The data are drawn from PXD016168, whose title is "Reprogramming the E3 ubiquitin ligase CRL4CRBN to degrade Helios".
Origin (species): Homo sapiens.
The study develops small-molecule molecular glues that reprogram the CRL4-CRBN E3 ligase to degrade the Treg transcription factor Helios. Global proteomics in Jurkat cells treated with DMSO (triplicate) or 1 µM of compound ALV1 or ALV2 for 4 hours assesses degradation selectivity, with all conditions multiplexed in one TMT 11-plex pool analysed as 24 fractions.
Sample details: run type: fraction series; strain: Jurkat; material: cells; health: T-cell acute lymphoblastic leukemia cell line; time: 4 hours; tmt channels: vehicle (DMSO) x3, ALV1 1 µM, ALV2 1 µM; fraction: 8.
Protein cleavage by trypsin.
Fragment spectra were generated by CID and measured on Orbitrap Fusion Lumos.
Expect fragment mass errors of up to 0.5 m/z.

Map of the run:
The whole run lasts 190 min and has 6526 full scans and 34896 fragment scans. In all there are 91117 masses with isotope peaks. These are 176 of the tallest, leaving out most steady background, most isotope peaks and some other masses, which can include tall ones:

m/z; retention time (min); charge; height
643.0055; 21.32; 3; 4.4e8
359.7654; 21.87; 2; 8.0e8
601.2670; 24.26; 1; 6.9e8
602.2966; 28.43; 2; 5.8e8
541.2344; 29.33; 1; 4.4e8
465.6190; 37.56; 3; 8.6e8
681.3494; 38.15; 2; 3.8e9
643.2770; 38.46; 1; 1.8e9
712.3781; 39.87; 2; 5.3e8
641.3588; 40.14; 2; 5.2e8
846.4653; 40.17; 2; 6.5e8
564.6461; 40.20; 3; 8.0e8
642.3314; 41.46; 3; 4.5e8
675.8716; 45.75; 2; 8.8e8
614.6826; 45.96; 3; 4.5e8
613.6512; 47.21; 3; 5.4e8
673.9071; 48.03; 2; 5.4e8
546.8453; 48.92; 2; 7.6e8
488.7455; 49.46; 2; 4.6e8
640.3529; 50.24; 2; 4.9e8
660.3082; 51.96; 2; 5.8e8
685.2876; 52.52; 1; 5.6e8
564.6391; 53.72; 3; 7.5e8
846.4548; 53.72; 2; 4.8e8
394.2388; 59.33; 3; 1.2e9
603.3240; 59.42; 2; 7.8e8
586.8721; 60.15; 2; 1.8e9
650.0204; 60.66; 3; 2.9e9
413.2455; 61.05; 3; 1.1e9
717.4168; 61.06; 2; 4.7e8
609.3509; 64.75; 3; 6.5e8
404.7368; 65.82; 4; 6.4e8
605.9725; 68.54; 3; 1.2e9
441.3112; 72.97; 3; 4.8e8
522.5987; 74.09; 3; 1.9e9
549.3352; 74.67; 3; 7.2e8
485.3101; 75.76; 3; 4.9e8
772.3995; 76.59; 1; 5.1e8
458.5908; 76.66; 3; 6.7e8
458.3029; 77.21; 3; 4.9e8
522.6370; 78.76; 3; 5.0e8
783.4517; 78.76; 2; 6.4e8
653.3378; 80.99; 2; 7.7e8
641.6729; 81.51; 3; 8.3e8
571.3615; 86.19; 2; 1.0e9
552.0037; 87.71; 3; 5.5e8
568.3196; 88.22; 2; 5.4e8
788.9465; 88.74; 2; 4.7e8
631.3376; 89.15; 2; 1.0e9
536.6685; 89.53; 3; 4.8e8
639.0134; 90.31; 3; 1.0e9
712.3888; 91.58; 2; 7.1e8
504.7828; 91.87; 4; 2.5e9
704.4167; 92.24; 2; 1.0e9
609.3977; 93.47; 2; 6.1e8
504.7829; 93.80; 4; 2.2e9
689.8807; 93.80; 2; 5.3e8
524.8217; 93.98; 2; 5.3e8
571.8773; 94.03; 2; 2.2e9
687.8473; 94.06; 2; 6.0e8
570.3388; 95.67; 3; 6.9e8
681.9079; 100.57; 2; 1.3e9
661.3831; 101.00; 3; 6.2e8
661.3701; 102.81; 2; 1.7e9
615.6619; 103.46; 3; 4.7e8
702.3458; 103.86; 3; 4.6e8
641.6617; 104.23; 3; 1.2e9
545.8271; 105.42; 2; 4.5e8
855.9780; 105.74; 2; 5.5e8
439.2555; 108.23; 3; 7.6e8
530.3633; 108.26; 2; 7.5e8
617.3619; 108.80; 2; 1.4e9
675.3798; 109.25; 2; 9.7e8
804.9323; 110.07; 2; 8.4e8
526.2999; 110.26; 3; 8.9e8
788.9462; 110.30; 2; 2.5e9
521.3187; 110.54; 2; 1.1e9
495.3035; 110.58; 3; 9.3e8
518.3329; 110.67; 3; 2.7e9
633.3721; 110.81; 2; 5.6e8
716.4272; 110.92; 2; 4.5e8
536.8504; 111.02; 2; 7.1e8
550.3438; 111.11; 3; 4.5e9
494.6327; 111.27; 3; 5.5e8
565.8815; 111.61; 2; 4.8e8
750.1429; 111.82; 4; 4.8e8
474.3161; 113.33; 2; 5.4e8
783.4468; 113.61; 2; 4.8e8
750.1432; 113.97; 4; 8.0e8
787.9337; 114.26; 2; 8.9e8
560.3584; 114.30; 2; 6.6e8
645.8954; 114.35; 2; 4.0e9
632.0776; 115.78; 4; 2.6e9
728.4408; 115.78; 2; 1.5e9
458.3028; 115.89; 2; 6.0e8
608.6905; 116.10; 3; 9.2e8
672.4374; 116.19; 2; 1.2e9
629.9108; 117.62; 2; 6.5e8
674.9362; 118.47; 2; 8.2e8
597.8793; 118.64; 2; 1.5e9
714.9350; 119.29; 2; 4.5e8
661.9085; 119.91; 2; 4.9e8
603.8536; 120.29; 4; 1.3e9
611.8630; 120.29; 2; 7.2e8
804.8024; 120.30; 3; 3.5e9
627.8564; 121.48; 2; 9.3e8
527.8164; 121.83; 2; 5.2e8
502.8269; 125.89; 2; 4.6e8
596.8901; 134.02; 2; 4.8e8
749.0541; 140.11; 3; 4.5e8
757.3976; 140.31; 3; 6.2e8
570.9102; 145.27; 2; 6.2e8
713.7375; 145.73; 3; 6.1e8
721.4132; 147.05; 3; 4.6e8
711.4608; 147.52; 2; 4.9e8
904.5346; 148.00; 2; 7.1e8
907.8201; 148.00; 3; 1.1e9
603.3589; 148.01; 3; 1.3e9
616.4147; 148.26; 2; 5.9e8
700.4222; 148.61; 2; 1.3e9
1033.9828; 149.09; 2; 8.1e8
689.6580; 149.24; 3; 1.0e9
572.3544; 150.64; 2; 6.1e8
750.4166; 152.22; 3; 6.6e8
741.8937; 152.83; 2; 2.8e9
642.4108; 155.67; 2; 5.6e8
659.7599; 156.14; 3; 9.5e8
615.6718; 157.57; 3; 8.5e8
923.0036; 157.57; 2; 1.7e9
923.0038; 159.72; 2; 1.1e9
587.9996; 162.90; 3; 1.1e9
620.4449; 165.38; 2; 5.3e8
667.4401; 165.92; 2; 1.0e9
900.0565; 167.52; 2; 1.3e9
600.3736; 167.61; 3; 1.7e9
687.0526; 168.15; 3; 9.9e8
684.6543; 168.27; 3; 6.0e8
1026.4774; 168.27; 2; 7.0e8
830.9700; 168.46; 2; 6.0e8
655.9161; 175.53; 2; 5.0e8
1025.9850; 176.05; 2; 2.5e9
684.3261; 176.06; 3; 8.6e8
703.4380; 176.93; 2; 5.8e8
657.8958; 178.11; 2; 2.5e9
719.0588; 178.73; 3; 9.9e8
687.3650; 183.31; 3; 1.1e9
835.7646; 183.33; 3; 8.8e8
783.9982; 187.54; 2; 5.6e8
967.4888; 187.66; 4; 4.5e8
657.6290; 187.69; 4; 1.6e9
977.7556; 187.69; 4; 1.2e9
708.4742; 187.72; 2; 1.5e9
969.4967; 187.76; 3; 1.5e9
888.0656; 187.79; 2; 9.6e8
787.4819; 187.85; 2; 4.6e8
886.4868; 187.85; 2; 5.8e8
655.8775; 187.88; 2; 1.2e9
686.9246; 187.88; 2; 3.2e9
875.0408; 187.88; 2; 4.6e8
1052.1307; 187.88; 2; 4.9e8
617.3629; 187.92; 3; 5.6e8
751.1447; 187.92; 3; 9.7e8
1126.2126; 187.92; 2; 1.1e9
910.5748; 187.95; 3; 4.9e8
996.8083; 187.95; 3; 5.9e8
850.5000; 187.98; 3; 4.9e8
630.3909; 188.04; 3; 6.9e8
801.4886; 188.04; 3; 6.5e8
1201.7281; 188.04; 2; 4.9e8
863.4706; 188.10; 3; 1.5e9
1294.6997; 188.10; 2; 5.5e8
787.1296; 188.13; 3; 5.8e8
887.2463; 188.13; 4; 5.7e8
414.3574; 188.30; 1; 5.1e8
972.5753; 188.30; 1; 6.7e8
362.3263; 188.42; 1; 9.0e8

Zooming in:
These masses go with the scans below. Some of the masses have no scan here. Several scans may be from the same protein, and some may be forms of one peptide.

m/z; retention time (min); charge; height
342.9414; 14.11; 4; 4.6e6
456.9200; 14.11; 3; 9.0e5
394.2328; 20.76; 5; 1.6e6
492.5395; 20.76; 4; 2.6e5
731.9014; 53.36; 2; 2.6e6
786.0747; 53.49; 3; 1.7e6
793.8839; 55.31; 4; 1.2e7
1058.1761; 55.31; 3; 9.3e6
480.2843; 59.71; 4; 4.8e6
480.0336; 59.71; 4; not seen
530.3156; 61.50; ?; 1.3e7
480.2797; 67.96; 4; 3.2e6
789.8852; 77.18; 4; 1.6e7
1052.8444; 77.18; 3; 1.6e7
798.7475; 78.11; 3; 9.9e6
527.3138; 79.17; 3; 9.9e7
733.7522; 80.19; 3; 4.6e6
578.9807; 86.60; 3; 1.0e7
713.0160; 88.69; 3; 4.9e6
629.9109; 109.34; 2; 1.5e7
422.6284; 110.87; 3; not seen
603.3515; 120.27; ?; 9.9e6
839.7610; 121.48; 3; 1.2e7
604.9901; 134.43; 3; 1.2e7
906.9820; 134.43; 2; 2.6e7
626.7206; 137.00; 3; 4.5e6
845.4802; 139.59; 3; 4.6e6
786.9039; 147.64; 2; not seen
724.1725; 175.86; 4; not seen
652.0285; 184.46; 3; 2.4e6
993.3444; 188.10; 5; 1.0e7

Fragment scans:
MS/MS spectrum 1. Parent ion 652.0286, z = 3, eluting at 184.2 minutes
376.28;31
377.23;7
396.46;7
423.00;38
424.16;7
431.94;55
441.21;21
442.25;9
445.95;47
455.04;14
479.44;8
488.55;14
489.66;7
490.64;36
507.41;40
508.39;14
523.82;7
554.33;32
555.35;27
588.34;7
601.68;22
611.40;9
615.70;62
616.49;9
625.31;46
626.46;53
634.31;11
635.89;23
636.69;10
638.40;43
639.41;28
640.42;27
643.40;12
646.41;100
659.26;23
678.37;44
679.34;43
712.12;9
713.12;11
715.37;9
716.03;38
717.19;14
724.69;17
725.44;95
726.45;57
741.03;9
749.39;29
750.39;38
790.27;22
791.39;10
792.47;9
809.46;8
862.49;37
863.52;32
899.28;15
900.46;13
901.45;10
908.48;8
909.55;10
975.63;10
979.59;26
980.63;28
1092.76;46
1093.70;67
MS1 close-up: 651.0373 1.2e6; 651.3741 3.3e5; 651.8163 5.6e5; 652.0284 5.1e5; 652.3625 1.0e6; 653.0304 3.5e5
Matched peaks: y1 = 376.28, y2 = 507.41, y3 = 638.40, y4 = 725.44, y5 = 862.49, y5(2+) = 431.94, y6 = 975.63, y6(2+) = 488.55, y7(2+) = 523.82, b3 = 611.40, b5 = 809.46, b6 = 908.48, b6(2+) = 455.04, b7 = 979.59, b7(2+) = 490.64, b8 = 1092.76, b9(2+) = 615.70, b11(2+) = 724.69, b12(2+) = 790.27, y6-H2O(2+) = 479.44, b6-H2O(2+) = 445.95, b11-H2O(2+) = 715.37, p-H2O(3+) = 646.41, y2 M+1 = 508.39, y4 M+1 = 726.45
Peptide call: [TMT6plex]-FSFPTVALHSMMK[TMT6plex]
Reliability: firm
From: Probable ATP-dependent RNA helicase DDX49 (DDX49, Q9Y6V7)

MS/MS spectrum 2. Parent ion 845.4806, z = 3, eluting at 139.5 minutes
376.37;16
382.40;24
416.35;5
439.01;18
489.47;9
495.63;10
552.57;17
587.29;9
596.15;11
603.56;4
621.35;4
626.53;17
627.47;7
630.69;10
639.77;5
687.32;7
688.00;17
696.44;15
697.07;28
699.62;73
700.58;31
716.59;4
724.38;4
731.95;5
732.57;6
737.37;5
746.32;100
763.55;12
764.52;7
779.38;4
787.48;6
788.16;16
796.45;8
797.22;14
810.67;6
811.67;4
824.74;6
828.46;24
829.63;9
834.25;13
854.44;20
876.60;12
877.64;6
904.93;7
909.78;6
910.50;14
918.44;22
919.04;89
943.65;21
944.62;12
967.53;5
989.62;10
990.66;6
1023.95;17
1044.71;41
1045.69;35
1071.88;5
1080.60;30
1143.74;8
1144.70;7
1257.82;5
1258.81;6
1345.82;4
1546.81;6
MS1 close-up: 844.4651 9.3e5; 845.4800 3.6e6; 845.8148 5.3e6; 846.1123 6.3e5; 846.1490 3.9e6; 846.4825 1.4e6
Matched peaks: y1 = 376.37, y2 = 489.47, y4 = 699.62, y6 = 943.65, y7 = 1044.71, y8 = 1143.74, y9 = 1257.82, y11(2+) = 716.59, b2 = 416.35, b4 = 626.53, b5 = 763.55, b5(2+) = 382.40, b6 = 876.60, b6(2+) = 439.01, b7 = 989.62, b7(2+) = 495.63, b8(2+) = 552.57, b9(2+) = 596.15, b11(2+) = 696.44, b12(2+) = 746.32, b13(2+) = 796.45, b14(2+) = 854.44, b15(2+) = 918.44, b17(2+) = 1023.95, y5-H2O = 810.67, b13-H2O(2+) = 787.48, b4 M+1 = 627.47, y4 M+1 = 700.58, y6 M+1 = 944.62, b7 M+1 = 990.66
Peptide call: [TMT6plex]-GEPLHIINSSNVTDEPLLK[TMT6plex]
Reliability: firm
From: Intermembrane lipid transfer protein VPS13C (VPS13C, Q709C8)

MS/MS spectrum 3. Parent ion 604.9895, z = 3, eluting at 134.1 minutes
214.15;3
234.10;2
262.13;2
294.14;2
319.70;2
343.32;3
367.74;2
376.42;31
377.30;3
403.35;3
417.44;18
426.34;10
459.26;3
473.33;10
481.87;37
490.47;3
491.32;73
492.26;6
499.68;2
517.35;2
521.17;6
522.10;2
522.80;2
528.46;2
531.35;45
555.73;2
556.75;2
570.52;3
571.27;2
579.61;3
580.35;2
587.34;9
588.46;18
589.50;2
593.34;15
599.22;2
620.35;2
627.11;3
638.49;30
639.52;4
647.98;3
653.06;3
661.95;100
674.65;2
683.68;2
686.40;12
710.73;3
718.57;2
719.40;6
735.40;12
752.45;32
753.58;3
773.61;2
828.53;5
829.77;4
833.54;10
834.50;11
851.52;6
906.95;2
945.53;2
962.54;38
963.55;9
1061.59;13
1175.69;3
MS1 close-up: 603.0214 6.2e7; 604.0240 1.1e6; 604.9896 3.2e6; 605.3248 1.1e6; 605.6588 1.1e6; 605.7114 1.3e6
Matched peaks: y1 = 376.42, y2 = 491.32, y3 = 638.49, y3(2+) = 319.70, y4 = 752.45, y5 = 851.52, y5(2+) = 426.34, b1 = 343.32, b4 = 686.40, b6 = 962.54, b6(2+) = 481.87, b7 = 1061.59, b7(2+) = 531.35, b8 = 1175.69, b8(2+) = 588.46, b9(2+) = 661.95, b10(2+) = 719.40, y2-H2O = 473.33, y4-NH3 = 735.40, y5-NH3 = 834.50, b9-H2O(2+) = 653.06, b5(2+) or y5-H2O(2+) = 417.44, b5 or y5-H2O = 833.54, y1 M+1 = 377.30, y2 M+1 = 492.26, y3 M+1 = 639.52, y4 M+1 = 753.58, b6 M+1 = 963.55
Peptide call: [TMT6plex]-LDNNFEVNFDK[TMT6plex]
Reliability: firm
From: Intermembrane lipid transfer protein VPS13C (VPS13C, Q709C8)

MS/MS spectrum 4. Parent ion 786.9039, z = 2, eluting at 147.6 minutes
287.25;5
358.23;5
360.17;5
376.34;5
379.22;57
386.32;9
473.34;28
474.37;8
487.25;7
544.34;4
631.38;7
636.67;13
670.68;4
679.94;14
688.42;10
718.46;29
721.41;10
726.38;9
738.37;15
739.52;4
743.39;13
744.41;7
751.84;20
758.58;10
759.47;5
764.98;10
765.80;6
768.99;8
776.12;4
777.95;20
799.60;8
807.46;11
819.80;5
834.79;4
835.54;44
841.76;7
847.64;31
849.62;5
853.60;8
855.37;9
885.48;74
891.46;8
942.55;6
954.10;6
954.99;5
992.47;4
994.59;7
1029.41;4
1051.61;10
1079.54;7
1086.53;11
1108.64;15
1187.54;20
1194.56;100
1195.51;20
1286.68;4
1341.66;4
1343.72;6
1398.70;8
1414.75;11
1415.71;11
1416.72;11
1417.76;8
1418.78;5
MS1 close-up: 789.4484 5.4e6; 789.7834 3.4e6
Matched peaks: y3 = 379.22, y6 = 738.37, y7 = 885.48, y8 = 942.55, y9 = 1029.41, y10 = 1086.53, y11 = 1187.54, y12 = 1286.68, b1 = 287.25, b2 = 386.32, b3 = 487.25, b4 = 544.34, b5 = 631.38, b6 = 688.42, b7 = 835.54, b9 = 1079.54, b10 = 1194.56, b11 = 1341.66, b12 = 1398.70, y6-NH3 = 721.41, a2 = 358.23, a7 = 807.46, a9 = 1051.61, p-H2O(2+) = 777.95, y6 M+1 = 739.52, b10 M+1 = 1195.51
Peptide call: [TMT6plex]-GVTGSGFPFDFGR
Reliability: firm
From: TBC1 domain family member 2B (TBC1D2B, Q9UPU7)

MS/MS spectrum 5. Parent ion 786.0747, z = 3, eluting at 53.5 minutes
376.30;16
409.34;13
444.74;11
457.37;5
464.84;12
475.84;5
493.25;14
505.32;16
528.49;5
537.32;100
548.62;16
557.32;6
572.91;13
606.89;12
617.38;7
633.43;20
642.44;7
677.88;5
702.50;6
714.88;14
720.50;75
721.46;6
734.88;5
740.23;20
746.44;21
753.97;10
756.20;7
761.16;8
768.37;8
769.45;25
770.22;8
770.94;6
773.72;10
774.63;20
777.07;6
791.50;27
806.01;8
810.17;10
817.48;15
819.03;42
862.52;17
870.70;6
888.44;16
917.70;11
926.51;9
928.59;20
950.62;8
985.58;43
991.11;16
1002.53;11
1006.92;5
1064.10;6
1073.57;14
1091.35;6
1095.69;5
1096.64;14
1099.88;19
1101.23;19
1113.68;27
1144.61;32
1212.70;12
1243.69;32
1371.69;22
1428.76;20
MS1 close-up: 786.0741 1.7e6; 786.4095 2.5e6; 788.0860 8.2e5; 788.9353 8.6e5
Matched peaks: y1 = 376.30, y2 = 505.32, y3 = 633.43, y4 = 720.50, y5 = 791.50, y6 = 928.59, y6(2+) = 464.84, y7 = 985.58, y8 = 1113.68, y8(2+) = 557.32, y9 = 1212.70, y9(2+) = 606.89, y10(2+) = 642.44, y12(2+) = 734.88, y14(2+) = 806.01, y15(2+) = 870.70, y16(2+) = 950.62, y17(2+) = 1006.92, b2 = 457.37, b3 = 617.38, b4 = 746.44, b5 = 817.48, b6 = 888.44, b6(2+) = 444.74, b7 = 1002.53, b8 = 1073.57, b9 = 1144.61, b9(2+) = 572.91, b10 = 1243.69, b11 = 1371.69, b12 = 1428.76, b12(2+) = 714.88, b14(2+) = 819.03, b15(2+) = 862.52, b16(2+) = 926.51, b17(2+) = 991.11, y4-H2O = 702.50, y8-H2O = 1095.69, y8-NH3 = 1096.64, b13-H2O(2+) = 774.63, b14-H2O(2+) = 810.17, b16-H2O(2+) = 917.70, b8(2+) or y14(3+) = 537.32, y4 M+1 = 721.46
Peptide call: [TMT6plex]-NLC[Carbamidomethyl]EAANAAVQGHASQEK[TMT6plex]
Reliability: firm
From: Talin-1 (TLN1, Q9Y490)

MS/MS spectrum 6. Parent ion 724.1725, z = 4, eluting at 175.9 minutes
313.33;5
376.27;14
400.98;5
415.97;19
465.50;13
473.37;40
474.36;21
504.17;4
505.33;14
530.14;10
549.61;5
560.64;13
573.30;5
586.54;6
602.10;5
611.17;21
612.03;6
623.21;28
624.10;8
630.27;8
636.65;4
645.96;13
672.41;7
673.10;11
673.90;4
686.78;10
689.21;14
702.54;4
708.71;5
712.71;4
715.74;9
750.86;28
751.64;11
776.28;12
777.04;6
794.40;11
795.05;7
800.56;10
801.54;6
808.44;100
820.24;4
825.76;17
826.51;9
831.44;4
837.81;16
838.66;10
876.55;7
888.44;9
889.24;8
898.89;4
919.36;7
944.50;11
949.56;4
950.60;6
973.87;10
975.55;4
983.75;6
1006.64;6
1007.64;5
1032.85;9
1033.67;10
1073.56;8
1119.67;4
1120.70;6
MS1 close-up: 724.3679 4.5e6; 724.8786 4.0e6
Matched peaks: y1 = 376.27, y2 = 473.37, y3(2+) = 415.97, y4(2+) = 465.50, y6(2+) = 623.21, y7(2+) = 672.41, y10(2+) = 794.40, y11(2+) = 837.81, y12(2+) = 888.44, y13(2+) = 944.50, b6 = 949.56, b7 = 1006.64, b8 = 1119.67, b13(2+) = 776.28, b14(2+) = 825.76, b17(2+) = 1032.85, a5 = 808.44, y5(2+) or y10(3+) = 530.14, b7 M+1 = 1007.64
Peptide call: [TMT6plex]-QEVSYIGITSSGVVWEVK[TMT6plex]PK[TMT6plex]
Reliability: firm
From: Intermembrane lipid transfer protein VPS13C (VPS13C, Q709C8)

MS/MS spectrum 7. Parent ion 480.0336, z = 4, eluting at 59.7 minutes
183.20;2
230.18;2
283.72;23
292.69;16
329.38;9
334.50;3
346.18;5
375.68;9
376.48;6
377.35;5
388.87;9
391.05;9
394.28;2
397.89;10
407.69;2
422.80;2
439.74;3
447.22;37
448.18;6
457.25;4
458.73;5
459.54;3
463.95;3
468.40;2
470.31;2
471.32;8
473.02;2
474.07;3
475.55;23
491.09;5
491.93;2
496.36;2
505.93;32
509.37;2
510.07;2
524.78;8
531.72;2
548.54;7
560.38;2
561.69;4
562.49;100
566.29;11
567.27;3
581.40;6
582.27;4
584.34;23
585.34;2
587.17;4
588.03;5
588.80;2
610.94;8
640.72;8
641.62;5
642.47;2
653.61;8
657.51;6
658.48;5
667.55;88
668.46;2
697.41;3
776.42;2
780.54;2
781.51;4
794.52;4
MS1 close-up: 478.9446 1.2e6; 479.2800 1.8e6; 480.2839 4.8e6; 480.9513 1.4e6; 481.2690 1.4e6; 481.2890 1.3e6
Matched peaks: y3 = 346.18, y4 = 447.22, y5 = 584.34, y5(2+) = 292.69, y6 = 697.41, y7 = 794.52, y7(2+) = 397.89, b2(2+) = 375.68, b4(2+) = 505.93, b5(2+) = 562.49, b6(2+) = 610.94, b7(2+) = 667.55, b9(3+) = 524.78, y5-H2O = 566.29, y7-H2O(2+) = 388.87, p-H2O(4+) = 475.55, y4 M+1 = 448.18, y5 M+1 = 585.34
Peptide call: [TMT6plex]-YK[TMT6plex]PYLPLHTNGR
Reliability: firm
From: Intermembrane lipid transfer protein VPS13C (VPS13C, Q709C8)

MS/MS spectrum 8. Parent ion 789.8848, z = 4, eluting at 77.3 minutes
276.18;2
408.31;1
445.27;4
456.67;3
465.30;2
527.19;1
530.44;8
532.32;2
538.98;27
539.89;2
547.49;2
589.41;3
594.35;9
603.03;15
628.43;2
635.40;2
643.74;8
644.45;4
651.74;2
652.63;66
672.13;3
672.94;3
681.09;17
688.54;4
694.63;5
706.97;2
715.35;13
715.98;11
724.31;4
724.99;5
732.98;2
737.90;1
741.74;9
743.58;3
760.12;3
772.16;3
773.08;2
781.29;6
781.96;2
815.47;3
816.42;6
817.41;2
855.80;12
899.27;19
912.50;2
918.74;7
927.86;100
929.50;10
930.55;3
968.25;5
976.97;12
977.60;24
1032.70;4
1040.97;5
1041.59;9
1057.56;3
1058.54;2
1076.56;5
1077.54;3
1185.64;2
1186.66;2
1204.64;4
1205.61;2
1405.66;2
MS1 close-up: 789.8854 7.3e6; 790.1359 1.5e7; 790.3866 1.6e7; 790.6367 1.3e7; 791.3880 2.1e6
Matched peaks: y6 = 715.35, y7 = 816.42, y9 = 1057.56, y10 = 1185.64, y13(2+) = 741.74, y15(2+) = 855.80, y16(2+) = 899.27, y17(2+) = 927.86, y18(2+) = 976.97, y19(2+) = 1040.97, b3 = 445.27, b4 = 532.32, b5 = 589.41, b7 = 815.47, b9 = 1076.56, b9(2+) = 538.98, b10 = 1204.64, b10(2+) = 603.03, b11(2+) = 652.63, b12(2+) = 681.09, y8 or b8 = 929.50, y7 M+1 = 817.41, b9 M+1 = 1077.54, y10 M+1 = 1186.66, b10 M+1 = 1205.61
Peptide call: [TMT6plex]-SGASGPENFQVGSMPPAQQQITSGQMHR
Reliability: firm
From: Talin-1 (TLN1, Q9Y490)

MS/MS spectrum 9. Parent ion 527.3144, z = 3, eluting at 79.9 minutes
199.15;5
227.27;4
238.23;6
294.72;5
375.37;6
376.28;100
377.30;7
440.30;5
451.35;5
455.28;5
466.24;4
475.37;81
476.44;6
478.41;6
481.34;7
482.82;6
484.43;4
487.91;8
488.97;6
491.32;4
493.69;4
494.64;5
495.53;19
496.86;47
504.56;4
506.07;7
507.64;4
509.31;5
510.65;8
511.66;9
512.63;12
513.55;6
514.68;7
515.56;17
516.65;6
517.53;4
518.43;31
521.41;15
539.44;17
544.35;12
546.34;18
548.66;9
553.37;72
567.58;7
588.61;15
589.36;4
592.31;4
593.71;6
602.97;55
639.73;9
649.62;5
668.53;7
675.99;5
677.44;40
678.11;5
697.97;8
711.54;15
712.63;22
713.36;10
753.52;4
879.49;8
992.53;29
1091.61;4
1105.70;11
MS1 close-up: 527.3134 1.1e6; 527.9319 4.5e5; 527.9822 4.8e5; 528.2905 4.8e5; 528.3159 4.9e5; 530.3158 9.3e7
Matched peaks: y1 = 376.28, y5 = 879.49, y5(2+) = 440.30, y6 = 992.53, y6(2+) = 496.86, y7 = 1105.70, y7(2+) = 553.37, b2 = 475.37, b7 = 1091.61, b7(2+) = 546.34, b8(2+) = 602.97, y7-H2O(2+) = 544.35, p-H2O(3+) = 521.41, y1 M+1 = 377.30, b2 M+1 = 476.44
Peptide call: [TMT6plex]-NMLLNFEIK[TMT6plex]
Reliability: fair
From: Intermembrane lipid transfer protein VPS13C (VPS13C, Q709C8), if the peptide is right

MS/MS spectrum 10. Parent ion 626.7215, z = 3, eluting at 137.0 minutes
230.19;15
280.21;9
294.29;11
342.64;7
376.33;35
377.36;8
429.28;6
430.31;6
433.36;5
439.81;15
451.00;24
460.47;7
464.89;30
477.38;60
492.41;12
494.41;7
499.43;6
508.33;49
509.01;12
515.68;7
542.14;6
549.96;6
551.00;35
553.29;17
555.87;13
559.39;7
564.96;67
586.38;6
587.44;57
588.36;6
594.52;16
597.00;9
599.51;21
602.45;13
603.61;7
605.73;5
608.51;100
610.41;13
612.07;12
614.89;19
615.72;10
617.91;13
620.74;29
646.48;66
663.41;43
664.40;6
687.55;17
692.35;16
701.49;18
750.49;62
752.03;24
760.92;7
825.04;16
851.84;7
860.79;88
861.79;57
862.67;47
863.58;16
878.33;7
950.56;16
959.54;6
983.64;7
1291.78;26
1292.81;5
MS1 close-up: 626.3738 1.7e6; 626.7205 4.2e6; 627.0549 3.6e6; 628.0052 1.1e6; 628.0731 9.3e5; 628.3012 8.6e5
Matched peaks: y1 = 376.33, y2 = 477.38, y3 = 663.41, y4 = 750.49, y6 = 950.56, y9 = 1291.78, y9(2+) = 646.48, b1 = 587.44, b1(2+) = 294.29, b4(2+) = 464.89, b5(2+) = 508.33, b6(2+) = 564.96, b7(2+) = 608.51, b8(2+) = 701.49, b9(2+) = 752.03, b5-H2O(2+) = 499.43, b6-H2O(2+) = 555.87, b7-H2O(2+) = 599.51, a1 = 559.39, p-H2O(3+) = 620.74, y1 M+1 = 377.36, b1 M+1 = 588.36, y3 M+1 = 664.40, y9 M+1 = 1292.81
Peptide call: [TMT6plex]-K[TMT6plex]PPFSLSWTK[TMT6plex]
Reliability: firm
From: Isoform 2 of HBS1-like protein (HBS1L, Q9Y450-2)

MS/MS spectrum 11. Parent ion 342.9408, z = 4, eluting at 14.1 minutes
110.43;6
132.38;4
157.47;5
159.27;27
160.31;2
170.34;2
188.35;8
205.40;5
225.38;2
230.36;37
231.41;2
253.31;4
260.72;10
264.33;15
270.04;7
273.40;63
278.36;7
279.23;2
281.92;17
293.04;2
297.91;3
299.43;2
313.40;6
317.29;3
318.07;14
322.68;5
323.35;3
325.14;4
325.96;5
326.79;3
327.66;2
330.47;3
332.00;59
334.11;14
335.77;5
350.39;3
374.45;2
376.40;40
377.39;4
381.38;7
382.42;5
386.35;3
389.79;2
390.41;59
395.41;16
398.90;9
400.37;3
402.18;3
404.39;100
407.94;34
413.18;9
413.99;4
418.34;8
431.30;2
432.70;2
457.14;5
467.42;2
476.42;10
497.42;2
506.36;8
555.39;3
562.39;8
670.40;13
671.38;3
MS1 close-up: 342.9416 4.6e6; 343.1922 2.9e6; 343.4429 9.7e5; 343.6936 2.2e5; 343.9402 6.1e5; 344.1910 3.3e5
Matched peaks: y1 = 376.40, y2 = 562.39, y2(2+) = 281.92, y4(2+) = 407.94, y5(2+) = 476.42, y5(3+) = 318.07, b1 = 317.29, b2 = 418.34, b3 = 555.39, b4 = 670.40, b5(2+) = 404.39, b6(3+) = 332.00, y4-H2O(2+) = 398.90, b5-H2O(2+) = 395.41, a2 = 390.41, W immonium = 159.27, y1 M+1 = 377.39, b4 M+1 = 671.38
Peptide call: [TMT6plex]-STHDHWK[TMT6plex]
Reliability: firm
From: Inorganic pyrophosphatase (PPA1, Q15181)

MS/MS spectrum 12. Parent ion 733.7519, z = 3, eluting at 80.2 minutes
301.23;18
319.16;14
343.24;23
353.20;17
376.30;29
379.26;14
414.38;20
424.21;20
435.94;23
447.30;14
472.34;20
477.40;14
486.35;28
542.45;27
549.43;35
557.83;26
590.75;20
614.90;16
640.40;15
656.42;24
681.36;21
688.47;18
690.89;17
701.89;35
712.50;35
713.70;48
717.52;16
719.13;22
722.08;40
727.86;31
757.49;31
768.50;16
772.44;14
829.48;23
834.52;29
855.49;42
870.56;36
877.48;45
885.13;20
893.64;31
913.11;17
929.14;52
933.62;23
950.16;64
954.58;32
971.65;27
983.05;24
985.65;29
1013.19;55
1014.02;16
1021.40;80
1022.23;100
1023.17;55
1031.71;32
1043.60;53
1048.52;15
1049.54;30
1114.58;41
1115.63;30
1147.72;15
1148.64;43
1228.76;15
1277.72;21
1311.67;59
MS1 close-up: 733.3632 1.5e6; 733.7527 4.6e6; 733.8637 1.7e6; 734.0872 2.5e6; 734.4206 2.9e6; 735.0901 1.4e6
Matched peaks: y3 = 343.24, y9(2+) = 486.35, y14(2+) = 722.08, y15(2+) = 772.44, y16(2+) = 829.48, y17(2+) = 893.64, y18(2+) = 950.16, b1 = 301.23, b2 = 414.38, b3 = 542.45, b4 = 656.42, b5 = 757.49, b6 = 870.56, b16(2+) = 929.14, b18(2+) = 1013.19, y6-NH3 = 681.36, y7-NH3 = 768.50, b9-H2O(2+) = 549.43, y12(2+) or b10(2+) = 614.90, y9 or b7 = 971.65, b10 or y12 = 1228.76, p-H2O(3+) = 727.86
Peptide call: [TMT6plex]-ALQNTITSGIVSSAQRPAR
Reliability: firm
From: Serine protease HTRA2, mitochondrial (HTRA2, O43464)

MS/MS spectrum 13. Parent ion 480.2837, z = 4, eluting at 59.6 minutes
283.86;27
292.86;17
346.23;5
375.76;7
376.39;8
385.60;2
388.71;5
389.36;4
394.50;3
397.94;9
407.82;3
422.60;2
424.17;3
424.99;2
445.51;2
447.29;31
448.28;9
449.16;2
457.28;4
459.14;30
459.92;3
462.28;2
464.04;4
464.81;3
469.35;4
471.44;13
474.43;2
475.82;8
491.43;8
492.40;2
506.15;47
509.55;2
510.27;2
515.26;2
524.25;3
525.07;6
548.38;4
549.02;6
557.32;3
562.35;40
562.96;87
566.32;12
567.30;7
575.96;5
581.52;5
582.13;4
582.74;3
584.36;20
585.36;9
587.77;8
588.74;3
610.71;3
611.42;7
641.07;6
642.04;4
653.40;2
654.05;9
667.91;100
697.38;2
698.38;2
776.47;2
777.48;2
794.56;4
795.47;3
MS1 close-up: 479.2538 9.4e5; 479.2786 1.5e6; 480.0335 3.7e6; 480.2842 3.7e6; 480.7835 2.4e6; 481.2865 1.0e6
Matched peaks: y3 = 346.23, y4 = 447.29, y5(2+) = 292.86, y6 = 697.38, y7 = 794.56, y7(2+) = 397.94, b4(2+) = 506.15, b5(2+) = 562.35, b7(2+) = 667.91, y5-H2O = 566.32, y5 or y10(2+) = 584.36, y4 M+1 = 448.28
Peptide call: [TMT6plex]-YK[TMT6plex]PYLPLHTNGR via the M+1 peak
Reliability: firm
From: Intermembrane lipid transfer protein VPS13C (VPS13C, Q709C8)

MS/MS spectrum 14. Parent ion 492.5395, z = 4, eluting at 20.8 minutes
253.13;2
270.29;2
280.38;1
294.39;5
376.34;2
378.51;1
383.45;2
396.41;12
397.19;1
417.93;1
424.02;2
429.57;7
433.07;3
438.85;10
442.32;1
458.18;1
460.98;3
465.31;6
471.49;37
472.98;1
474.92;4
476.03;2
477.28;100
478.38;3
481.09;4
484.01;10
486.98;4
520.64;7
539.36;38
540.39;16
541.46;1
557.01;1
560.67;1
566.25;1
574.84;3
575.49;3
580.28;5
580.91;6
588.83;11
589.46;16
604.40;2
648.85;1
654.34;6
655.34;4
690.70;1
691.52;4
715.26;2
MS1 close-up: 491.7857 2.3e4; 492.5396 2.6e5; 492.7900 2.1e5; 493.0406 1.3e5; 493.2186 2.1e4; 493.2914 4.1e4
Matched peaks: y5 = 539.36, y6 = 654.34, y7(2+) = 396.41, b7(2+) = 588.83, b8(3+) = 438.85, b9(3+) = 477.28, y5 M+1 = 540.39
Peptide call: [TMT6plex]-K[TMT6plex]PALGNHHDPAVPR
Reliability: firm
From: Amyloid beta A4 precursor protein-binding family B member 1-interacting protein (APBB1IP, Q7Z5R6)

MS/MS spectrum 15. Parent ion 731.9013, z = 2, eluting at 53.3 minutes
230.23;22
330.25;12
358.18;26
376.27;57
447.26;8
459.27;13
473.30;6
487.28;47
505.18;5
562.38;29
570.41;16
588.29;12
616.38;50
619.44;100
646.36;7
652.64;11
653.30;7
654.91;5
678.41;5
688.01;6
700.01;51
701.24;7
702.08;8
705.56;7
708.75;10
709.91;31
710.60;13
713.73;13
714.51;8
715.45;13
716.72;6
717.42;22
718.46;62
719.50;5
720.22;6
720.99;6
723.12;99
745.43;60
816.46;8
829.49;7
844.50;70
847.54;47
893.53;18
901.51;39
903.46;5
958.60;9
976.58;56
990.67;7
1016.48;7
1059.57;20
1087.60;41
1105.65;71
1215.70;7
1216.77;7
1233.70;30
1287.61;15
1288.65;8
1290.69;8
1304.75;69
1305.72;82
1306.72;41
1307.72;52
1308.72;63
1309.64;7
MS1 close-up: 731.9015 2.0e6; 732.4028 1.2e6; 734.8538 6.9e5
Matched peaks: y1 = 376.27, y2 = 562.38, y3 = 619.44, y4 = 718.46, y5 = 847.54, y6 = 976.58, y7 = 1105.65, b1 = 358.18, b2 = 487.28, b3 = 616.38, b4 = 745.43, b5 = 844.50, b6 = 901.51, b7 = 1087.60, y5-H2O = 829.49, y6-H2O = 958.60, a1 = 330.25, a2 = 459.27, a3 = 588.29, a4 = 717.42, a5 = 816.46, a7 = 1059.57, p-H2O(2+) = 723.12, y4 M+1 = 719.50
Peptide call: [TMT6plex]-QEEEVGWK[TMT6plex]
Reliability: firm
From: Zinc finger protein PLAGL2 (PLAGL2, Q9UPG8)

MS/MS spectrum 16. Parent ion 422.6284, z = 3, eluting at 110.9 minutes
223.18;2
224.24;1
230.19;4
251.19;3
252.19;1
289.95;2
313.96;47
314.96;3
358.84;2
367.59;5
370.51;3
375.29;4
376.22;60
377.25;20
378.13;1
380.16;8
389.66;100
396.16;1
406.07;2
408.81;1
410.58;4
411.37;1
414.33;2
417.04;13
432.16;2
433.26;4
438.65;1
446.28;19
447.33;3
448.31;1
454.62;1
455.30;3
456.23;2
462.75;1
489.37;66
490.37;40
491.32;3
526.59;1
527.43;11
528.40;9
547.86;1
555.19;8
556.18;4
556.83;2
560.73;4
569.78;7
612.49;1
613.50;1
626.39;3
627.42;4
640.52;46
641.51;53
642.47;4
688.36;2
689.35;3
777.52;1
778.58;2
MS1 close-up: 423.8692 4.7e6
Matched peaks: y1 = 376.22, y2 = 489.37, y3 = 626.39, y3(2+) = 313.96, y4(2+) = 370.51, b3 = 527.43, b4 = 640.52, b5(2+) = 389.66, b6(2+) = 446.28, p-H2O(3+) = 417.04, y1 M+1 = 377.25
Peptide call: [TMT6plex]-ALLIHLK[TMT6plex]
Reliability: good
From: Otoferlin (OTOF, Q9HC10)

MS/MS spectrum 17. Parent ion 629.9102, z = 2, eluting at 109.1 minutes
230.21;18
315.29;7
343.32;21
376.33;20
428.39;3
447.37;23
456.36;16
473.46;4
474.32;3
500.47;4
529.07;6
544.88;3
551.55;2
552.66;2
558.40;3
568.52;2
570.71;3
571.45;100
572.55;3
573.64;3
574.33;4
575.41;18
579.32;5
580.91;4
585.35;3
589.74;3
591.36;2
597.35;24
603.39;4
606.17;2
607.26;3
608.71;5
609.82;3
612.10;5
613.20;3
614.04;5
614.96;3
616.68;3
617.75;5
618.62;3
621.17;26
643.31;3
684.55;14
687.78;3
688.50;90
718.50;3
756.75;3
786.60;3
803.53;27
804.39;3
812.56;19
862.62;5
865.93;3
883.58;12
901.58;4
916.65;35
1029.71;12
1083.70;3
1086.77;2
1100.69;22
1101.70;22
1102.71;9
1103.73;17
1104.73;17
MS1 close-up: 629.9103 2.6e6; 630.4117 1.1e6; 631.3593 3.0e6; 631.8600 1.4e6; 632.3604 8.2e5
Matched peaks: y1 = 376.33, y2 = 447.37, y3 = 575.41, y4 = 688.50, y5 = 803.53, y6 = 916.65, b1 = 343.32, b2 = 456.36, b3 = 571.45, b4 = 684.55, b5 = 812.56, b6 = 883.58, y3-NH3 = 558.40, y5-NH3 = 786.60, a1 = 315.29, a2 = 428.39, p-H2O(2+) = 621.17, b3 M+1 = 572.55, y5 M+1 = 804.39
Peptide call: [TMT6plex]-LLDLQAK[TMT6plex]
Reliability: firm
From: Centromere protein I (CENPI, Q92674)

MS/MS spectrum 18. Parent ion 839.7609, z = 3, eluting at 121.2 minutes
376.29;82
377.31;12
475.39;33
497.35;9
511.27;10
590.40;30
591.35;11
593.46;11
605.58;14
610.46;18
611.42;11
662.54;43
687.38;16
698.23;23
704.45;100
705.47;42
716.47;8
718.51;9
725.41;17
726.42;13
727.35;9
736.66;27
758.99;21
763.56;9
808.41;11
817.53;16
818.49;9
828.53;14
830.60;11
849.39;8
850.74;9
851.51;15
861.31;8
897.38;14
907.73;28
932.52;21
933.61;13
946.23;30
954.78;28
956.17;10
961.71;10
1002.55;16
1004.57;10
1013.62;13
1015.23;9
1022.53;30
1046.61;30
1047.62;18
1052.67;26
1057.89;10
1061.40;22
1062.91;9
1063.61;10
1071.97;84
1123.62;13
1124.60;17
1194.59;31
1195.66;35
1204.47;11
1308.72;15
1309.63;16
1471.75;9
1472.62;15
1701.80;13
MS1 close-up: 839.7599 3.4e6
Matched peaks: y1 = 376.29, y2 = 475.39, y3 = 590.40, y4 = 704.45, y5 = 817.53, y6 = 932.52, y7 = 1046.61, y8(2+) = 605.58, y9(2+) = 662.54, y10(2+) = 698.23, y14(2+) = 897.38, y15(2+) = 954.78, y17(2+) = 1061.40, b5 = 511.27, b6 = 610.46, b7 = 725.41, b11 = 1123.62, b12 = 1194.59, b13 = 1308.72, b14 = 1471.75, b14(2+) = 736.66, b17(2+) = 907.73, b20(2+) = 1071.97, y4-NH3 = 687.38, y13-H2O(2+) = 830.60, b6-NH3 = 593.46, y1 M+1 = 377.31, y3 M+1 = 591.35, y4 M+1 = 705.47, y5 M+1 = 818.49, y6 M+1 = 933.61, y7 M+1 = 1047.62
Peptide call: VIAINVDDPDAANYNDINDVK[TMT6plex]
Reliability: firm
From: Inorganic pyrophosphatase (PPA1, Q15181)

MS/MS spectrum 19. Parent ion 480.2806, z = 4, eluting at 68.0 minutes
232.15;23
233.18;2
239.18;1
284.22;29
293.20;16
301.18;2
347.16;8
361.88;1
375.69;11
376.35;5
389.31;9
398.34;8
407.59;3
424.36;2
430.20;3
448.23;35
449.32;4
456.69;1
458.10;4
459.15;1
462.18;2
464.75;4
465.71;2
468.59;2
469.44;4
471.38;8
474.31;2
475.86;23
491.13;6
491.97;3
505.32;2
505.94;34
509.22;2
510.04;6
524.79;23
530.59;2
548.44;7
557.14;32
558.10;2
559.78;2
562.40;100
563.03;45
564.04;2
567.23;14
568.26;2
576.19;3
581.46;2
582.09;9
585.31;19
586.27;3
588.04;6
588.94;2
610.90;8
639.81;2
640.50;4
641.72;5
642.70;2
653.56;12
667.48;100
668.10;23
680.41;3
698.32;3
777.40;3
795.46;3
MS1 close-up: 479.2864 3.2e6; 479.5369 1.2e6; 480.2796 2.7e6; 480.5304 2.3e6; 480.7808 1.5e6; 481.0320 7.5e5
Against scan 7, the neutral mass is about 0.99 Da heavier. Recurring here: that scan's b2(2+), b4(2+), b5(2+), b6(2+), b7(2+), b9(3+) and y7(2+).
Matched peaks: y2 = 232.15, y3 = 347.16, y4 = 448.23, y5 = 585.31, y5(2+) = 293.20, y6 = 698.32, y7 = 795.46, y7(2+) = 398.34, b2(2+) = 375.69, b4(2+) = 505.94, b5(2+) = 562.40, b6(2+) = 610.90, b7(2+) = 667.48, b9(3+) = 524.79, b11(3+) = 582.09, y4-H2O = 430.20, y5-H2O = 567.23, y7-H2O(2+) = 389.31, p-H2O(4+) = 475.86, y4 M+1 = 449.32, y5 M+1 = 586.27
Peptide call: [TMT6plex]-YK[TMT6plex]PYLPLHTN[Deamidated]GR
Reliability: good
From: Intermembrane lipid transfer protein VPS13C (VPS13C, Q709C8)

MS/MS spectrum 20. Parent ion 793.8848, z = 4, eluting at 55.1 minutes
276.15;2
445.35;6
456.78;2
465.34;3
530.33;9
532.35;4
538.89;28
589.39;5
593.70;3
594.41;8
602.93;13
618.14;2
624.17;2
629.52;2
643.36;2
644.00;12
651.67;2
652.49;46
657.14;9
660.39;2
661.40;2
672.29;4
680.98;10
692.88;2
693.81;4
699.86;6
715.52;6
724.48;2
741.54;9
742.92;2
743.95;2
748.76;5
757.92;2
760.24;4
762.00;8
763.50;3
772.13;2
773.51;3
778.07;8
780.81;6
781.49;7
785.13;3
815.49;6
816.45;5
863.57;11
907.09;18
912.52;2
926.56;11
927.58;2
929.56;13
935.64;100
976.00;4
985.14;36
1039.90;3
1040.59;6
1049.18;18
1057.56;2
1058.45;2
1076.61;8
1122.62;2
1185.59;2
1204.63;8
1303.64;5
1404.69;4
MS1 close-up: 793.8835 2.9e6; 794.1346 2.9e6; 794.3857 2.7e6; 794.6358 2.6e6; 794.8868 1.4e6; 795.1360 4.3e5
Against scan 8, the neutral mass is about 16.00 Da heavier. Recurring here: that scan's b10, b10(2+), b11(2+), b12(2+), y6, y9, y10 and y13(2+). Moved by the same mass, divided by the ion's charge: that scan's y15(2+) to 863.57, y16(2+) to 907.09, y17(2+) to 935.64, y18(2+) to 985.14, y19(2+) to 1049.18.
Matched peaks: y6 = 715.52, y9 = 1057.56, y10 = 1185.59, y12(2+) = 692.88, y13(2+) = 741.54, y15(2+) = 863.57, y16(2+) = 907.09, y17(2+) = 935.64, y18(2+) = 985.14, y18(3+) = 657.14, y19(2+) = 1049.18, b3 = 445.35, b4 = 532.35, b5 = 589.39, b7 = 815.49, b9 = 1076.61, b9(2+) = 538.89, b10 = 1204.63, b10(2+) = 602.93, b11 = 1303.64, b11(2+) = 652.49, b12(2+) = 680.98, y17-H2O(2+) = 926.56, y8 or b8 = 929.56
Peptide call: [TMT6plex]-SGASGPENFQVGSM[Oxidation]PPAQQQITSGQMHR
Reliability: firm
From: Talin-1 (TLN1, Q9Y490)

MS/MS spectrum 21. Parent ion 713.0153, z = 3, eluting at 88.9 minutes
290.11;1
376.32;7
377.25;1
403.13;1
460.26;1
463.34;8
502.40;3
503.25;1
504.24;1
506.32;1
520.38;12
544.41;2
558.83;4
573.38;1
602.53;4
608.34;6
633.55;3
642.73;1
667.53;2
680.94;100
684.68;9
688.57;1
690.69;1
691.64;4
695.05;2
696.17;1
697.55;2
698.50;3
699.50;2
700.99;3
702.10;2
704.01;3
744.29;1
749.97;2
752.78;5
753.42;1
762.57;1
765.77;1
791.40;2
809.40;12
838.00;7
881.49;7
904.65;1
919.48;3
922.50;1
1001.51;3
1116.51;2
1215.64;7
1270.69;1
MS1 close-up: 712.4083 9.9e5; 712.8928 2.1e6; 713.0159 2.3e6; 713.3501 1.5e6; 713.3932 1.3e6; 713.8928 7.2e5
Matched peaks: y1 = 376.32, y2 = 463.34, y3 = 520.38, y4 = 633.55, b7 = 1001.51, b8 = 1116.51, b8(2+) = 558.83, b9 = 1215.64, b9(2+) = 608.34, b11(2+) = 752.78, b12(2+) = 809.40, b13(2+) = 838.00, b14(2+) = 881.49, y1 M+1 = 377.25
Peptide call: [TMT6plex]-C[Carbamidomethyl]GDNDPIDVC[Carbamidomethyl]EIGSK[TMT6plex]
Reliability: firm
From: Inorganic pyrophosphatase (PPA1, Q15181)

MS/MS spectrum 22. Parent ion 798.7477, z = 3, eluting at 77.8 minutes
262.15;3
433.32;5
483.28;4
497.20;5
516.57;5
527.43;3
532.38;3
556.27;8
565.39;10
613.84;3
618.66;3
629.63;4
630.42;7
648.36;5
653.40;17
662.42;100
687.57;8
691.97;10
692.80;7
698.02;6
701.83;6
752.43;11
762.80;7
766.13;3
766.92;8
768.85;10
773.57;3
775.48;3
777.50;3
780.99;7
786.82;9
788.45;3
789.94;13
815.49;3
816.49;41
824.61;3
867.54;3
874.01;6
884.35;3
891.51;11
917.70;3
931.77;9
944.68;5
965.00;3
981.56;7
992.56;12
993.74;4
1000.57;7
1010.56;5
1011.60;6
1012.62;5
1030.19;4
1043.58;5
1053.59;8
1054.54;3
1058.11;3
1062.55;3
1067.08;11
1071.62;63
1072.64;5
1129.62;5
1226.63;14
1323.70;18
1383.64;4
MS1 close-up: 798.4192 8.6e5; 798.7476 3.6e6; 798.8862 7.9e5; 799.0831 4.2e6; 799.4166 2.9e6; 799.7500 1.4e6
Matched peaks: y2 = 262.15, y6 = 648.36, y9 = 891.51, y10 = 992.56, y11 = 1129.62, y11(2+) = 565.39, y12 = 1226.63, y12(2+) = 613.84, y13 = 1323.70, y13(2+) = 662.42, y14(2+) = 698.02, y16(2+) = 789.94, b3 = 483.28, b4 = 630.42, b5 = 687.57, b6 = 816.49, b8 = 1000.57, b9 = 1071.62, b12(2+) = 701.83, b13(2+) = 752.43, b15(2+) = 824.61, b17(2+) = 917.70, b20(2+) = 1067.08, y11-H2O(2+) = 556.27, y13-H2O(2+) = 653.40, b9-H2O = 1053.59, b14-H2O(2+) = 786.82, b15-H2O(2+) = 815.49, b20-H2O(2+) = 1058.11, a6 = 788.45, a9 = 1043.58, y10 M+1 = 993.74, b9 M+1 = 1072.64
Peptide call: [TMT6plex]-GPVFGEPSAPPHTSGVSLGESR
Reliability: firm
From: Single Ig IL-1-related receptor (SIGIRR, Q6IA17)

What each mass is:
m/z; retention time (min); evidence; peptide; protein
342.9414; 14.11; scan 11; [TMT6plex]-STHDHWK[TMT6plex]; PPA1
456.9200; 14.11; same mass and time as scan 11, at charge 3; [TMT6plex]-STHDHWK[TMT6plex]; PPA1
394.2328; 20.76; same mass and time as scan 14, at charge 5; [TMT6plex]-K[TMT6plex]PALGNHHDPAVPR; APBB1IP
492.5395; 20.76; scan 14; [TMT6plex]-K[TMT6plex]PALGNHHDPAVPR; APBB1IP
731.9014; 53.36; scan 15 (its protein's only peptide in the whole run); [TMT6plex]-QEEEVGWK[TMT6plex]; PLAGL2 (rests on one peptide)
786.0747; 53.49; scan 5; [TMT6plex]-NLC[Carbamidomethyl]EAANAAVQGHASQEK[TMT6plex]; TLN1
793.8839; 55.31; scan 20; [TMT6plex]-SGASGPENFQVGSM[Oxidation]PPAQQQITSGQMHR; TLN1
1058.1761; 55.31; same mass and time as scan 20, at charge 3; [TMT6plex]-SGASGPENFQVGSM[Oxidation]PPAQQQITSGQMHR; TLN1
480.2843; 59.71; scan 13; [TMT6plex]-YK[TMT6plex]PYLPLHTNGR via the M+1 peak; VPS13C
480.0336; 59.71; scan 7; [TMT6plex]-YK[TMT6plex]PYLPLHTNGR; VPS13C
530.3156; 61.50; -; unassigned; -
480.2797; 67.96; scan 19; [TMT6plex]-YK[TMT6plex]PYLPLHTN[Deamidated]GR; VPS13C
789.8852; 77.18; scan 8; [TMT6plex]-SGASGPENFQVGSMPPAQQQITSGQMHR; TLN1
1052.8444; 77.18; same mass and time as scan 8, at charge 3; [TMT6plex]-SGASGPENFQVGSMPPAQQQITSGQMHR; TLN1
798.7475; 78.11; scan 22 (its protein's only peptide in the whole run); [TMT6plex]-GPVFGEPSAPPHTSGVSLGESR; SIGIRR (rests on one peptide)
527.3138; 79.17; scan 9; [TMT6plex]-NMLLNFEIK[TMT6plex] (uncertain); VPS13C, if the peptide is right
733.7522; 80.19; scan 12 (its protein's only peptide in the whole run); [TMT6plex]-ALQNTITSGIVSSAQRPAR; HTRA2 (rests on one peptide)
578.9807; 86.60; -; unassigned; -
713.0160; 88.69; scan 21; [TMT6plex]-C[Carbamidomethyl]GDNDPIDVC[Carbamidomethyl]EIGSK[TMT6plex]; PPA1
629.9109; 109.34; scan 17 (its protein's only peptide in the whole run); [TMT6plex]-LLDLQAK[TMT6plex]; CENPI (rests on one peptide)
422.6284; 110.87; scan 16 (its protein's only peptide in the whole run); [TMT6plex]-ALLIHLK[TMT6plex]; OTOF (rests on one peptide)
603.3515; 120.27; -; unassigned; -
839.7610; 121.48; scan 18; VIAINVDDPDAANYNDINDVK[TMT6plex]; PPA1
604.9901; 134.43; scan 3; [TMT6plex]-LDNNFEVNFDK[TMT6plex]; VPS13C
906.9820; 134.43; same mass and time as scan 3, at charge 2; [TMT6plex]-LDNNFEVNFDK[TMT6plex]; VPS13C
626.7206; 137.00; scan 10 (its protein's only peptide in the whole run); [TMT6plex]-K[TMT6plex]PPFSLSWTK[TMT6plex]; HBS1L (rests on one peptide)
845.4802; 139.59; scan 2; [TMT6plex]-GEPLHIINSSNVTDEPLLK[TMT6plex]; VPS13C
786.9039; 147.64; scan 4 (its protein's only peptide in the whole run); [TMT6plex]-GVTGSGFPFDFGR; TBC1D2B (rests on one peptide)
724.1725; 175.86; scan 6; [TMT6plex]-QEVSYIGITSSGVVWEVK[TMT6plex]PK[TMT6plex]; VPS13C
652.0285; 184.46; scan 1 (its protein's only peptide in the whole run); [TMT6plex]-FSFPTVALHSMMK[TMT6plex]; DDX49 (rests on one peptide)
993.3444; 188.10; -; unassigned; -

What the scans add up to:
- Scans 2, 3, 6, 7, 13 and 19: 4 peptides of Intermembrane lipid transfer protein VPS13C (VPS13C, Q709C8). These scans cover residues 360-371, 1489-1507, 3105-3124 and 3156-3166 of its 3753 residues. Scan 9 may belong here too.
- Scans 5, 8 and 20: 2 peptides of Talin-1 (TLN1, Q9Y490). These scans cover residues 455-482 and 2406-2423 of its 2541 residues.
- Scans 11, 18 and 21: 3 peptides of Inorganic pyrophosphatase (PPA1, Q15181). These scans cover residues 114-128, 156-176 and 222-228 of its 289 residues.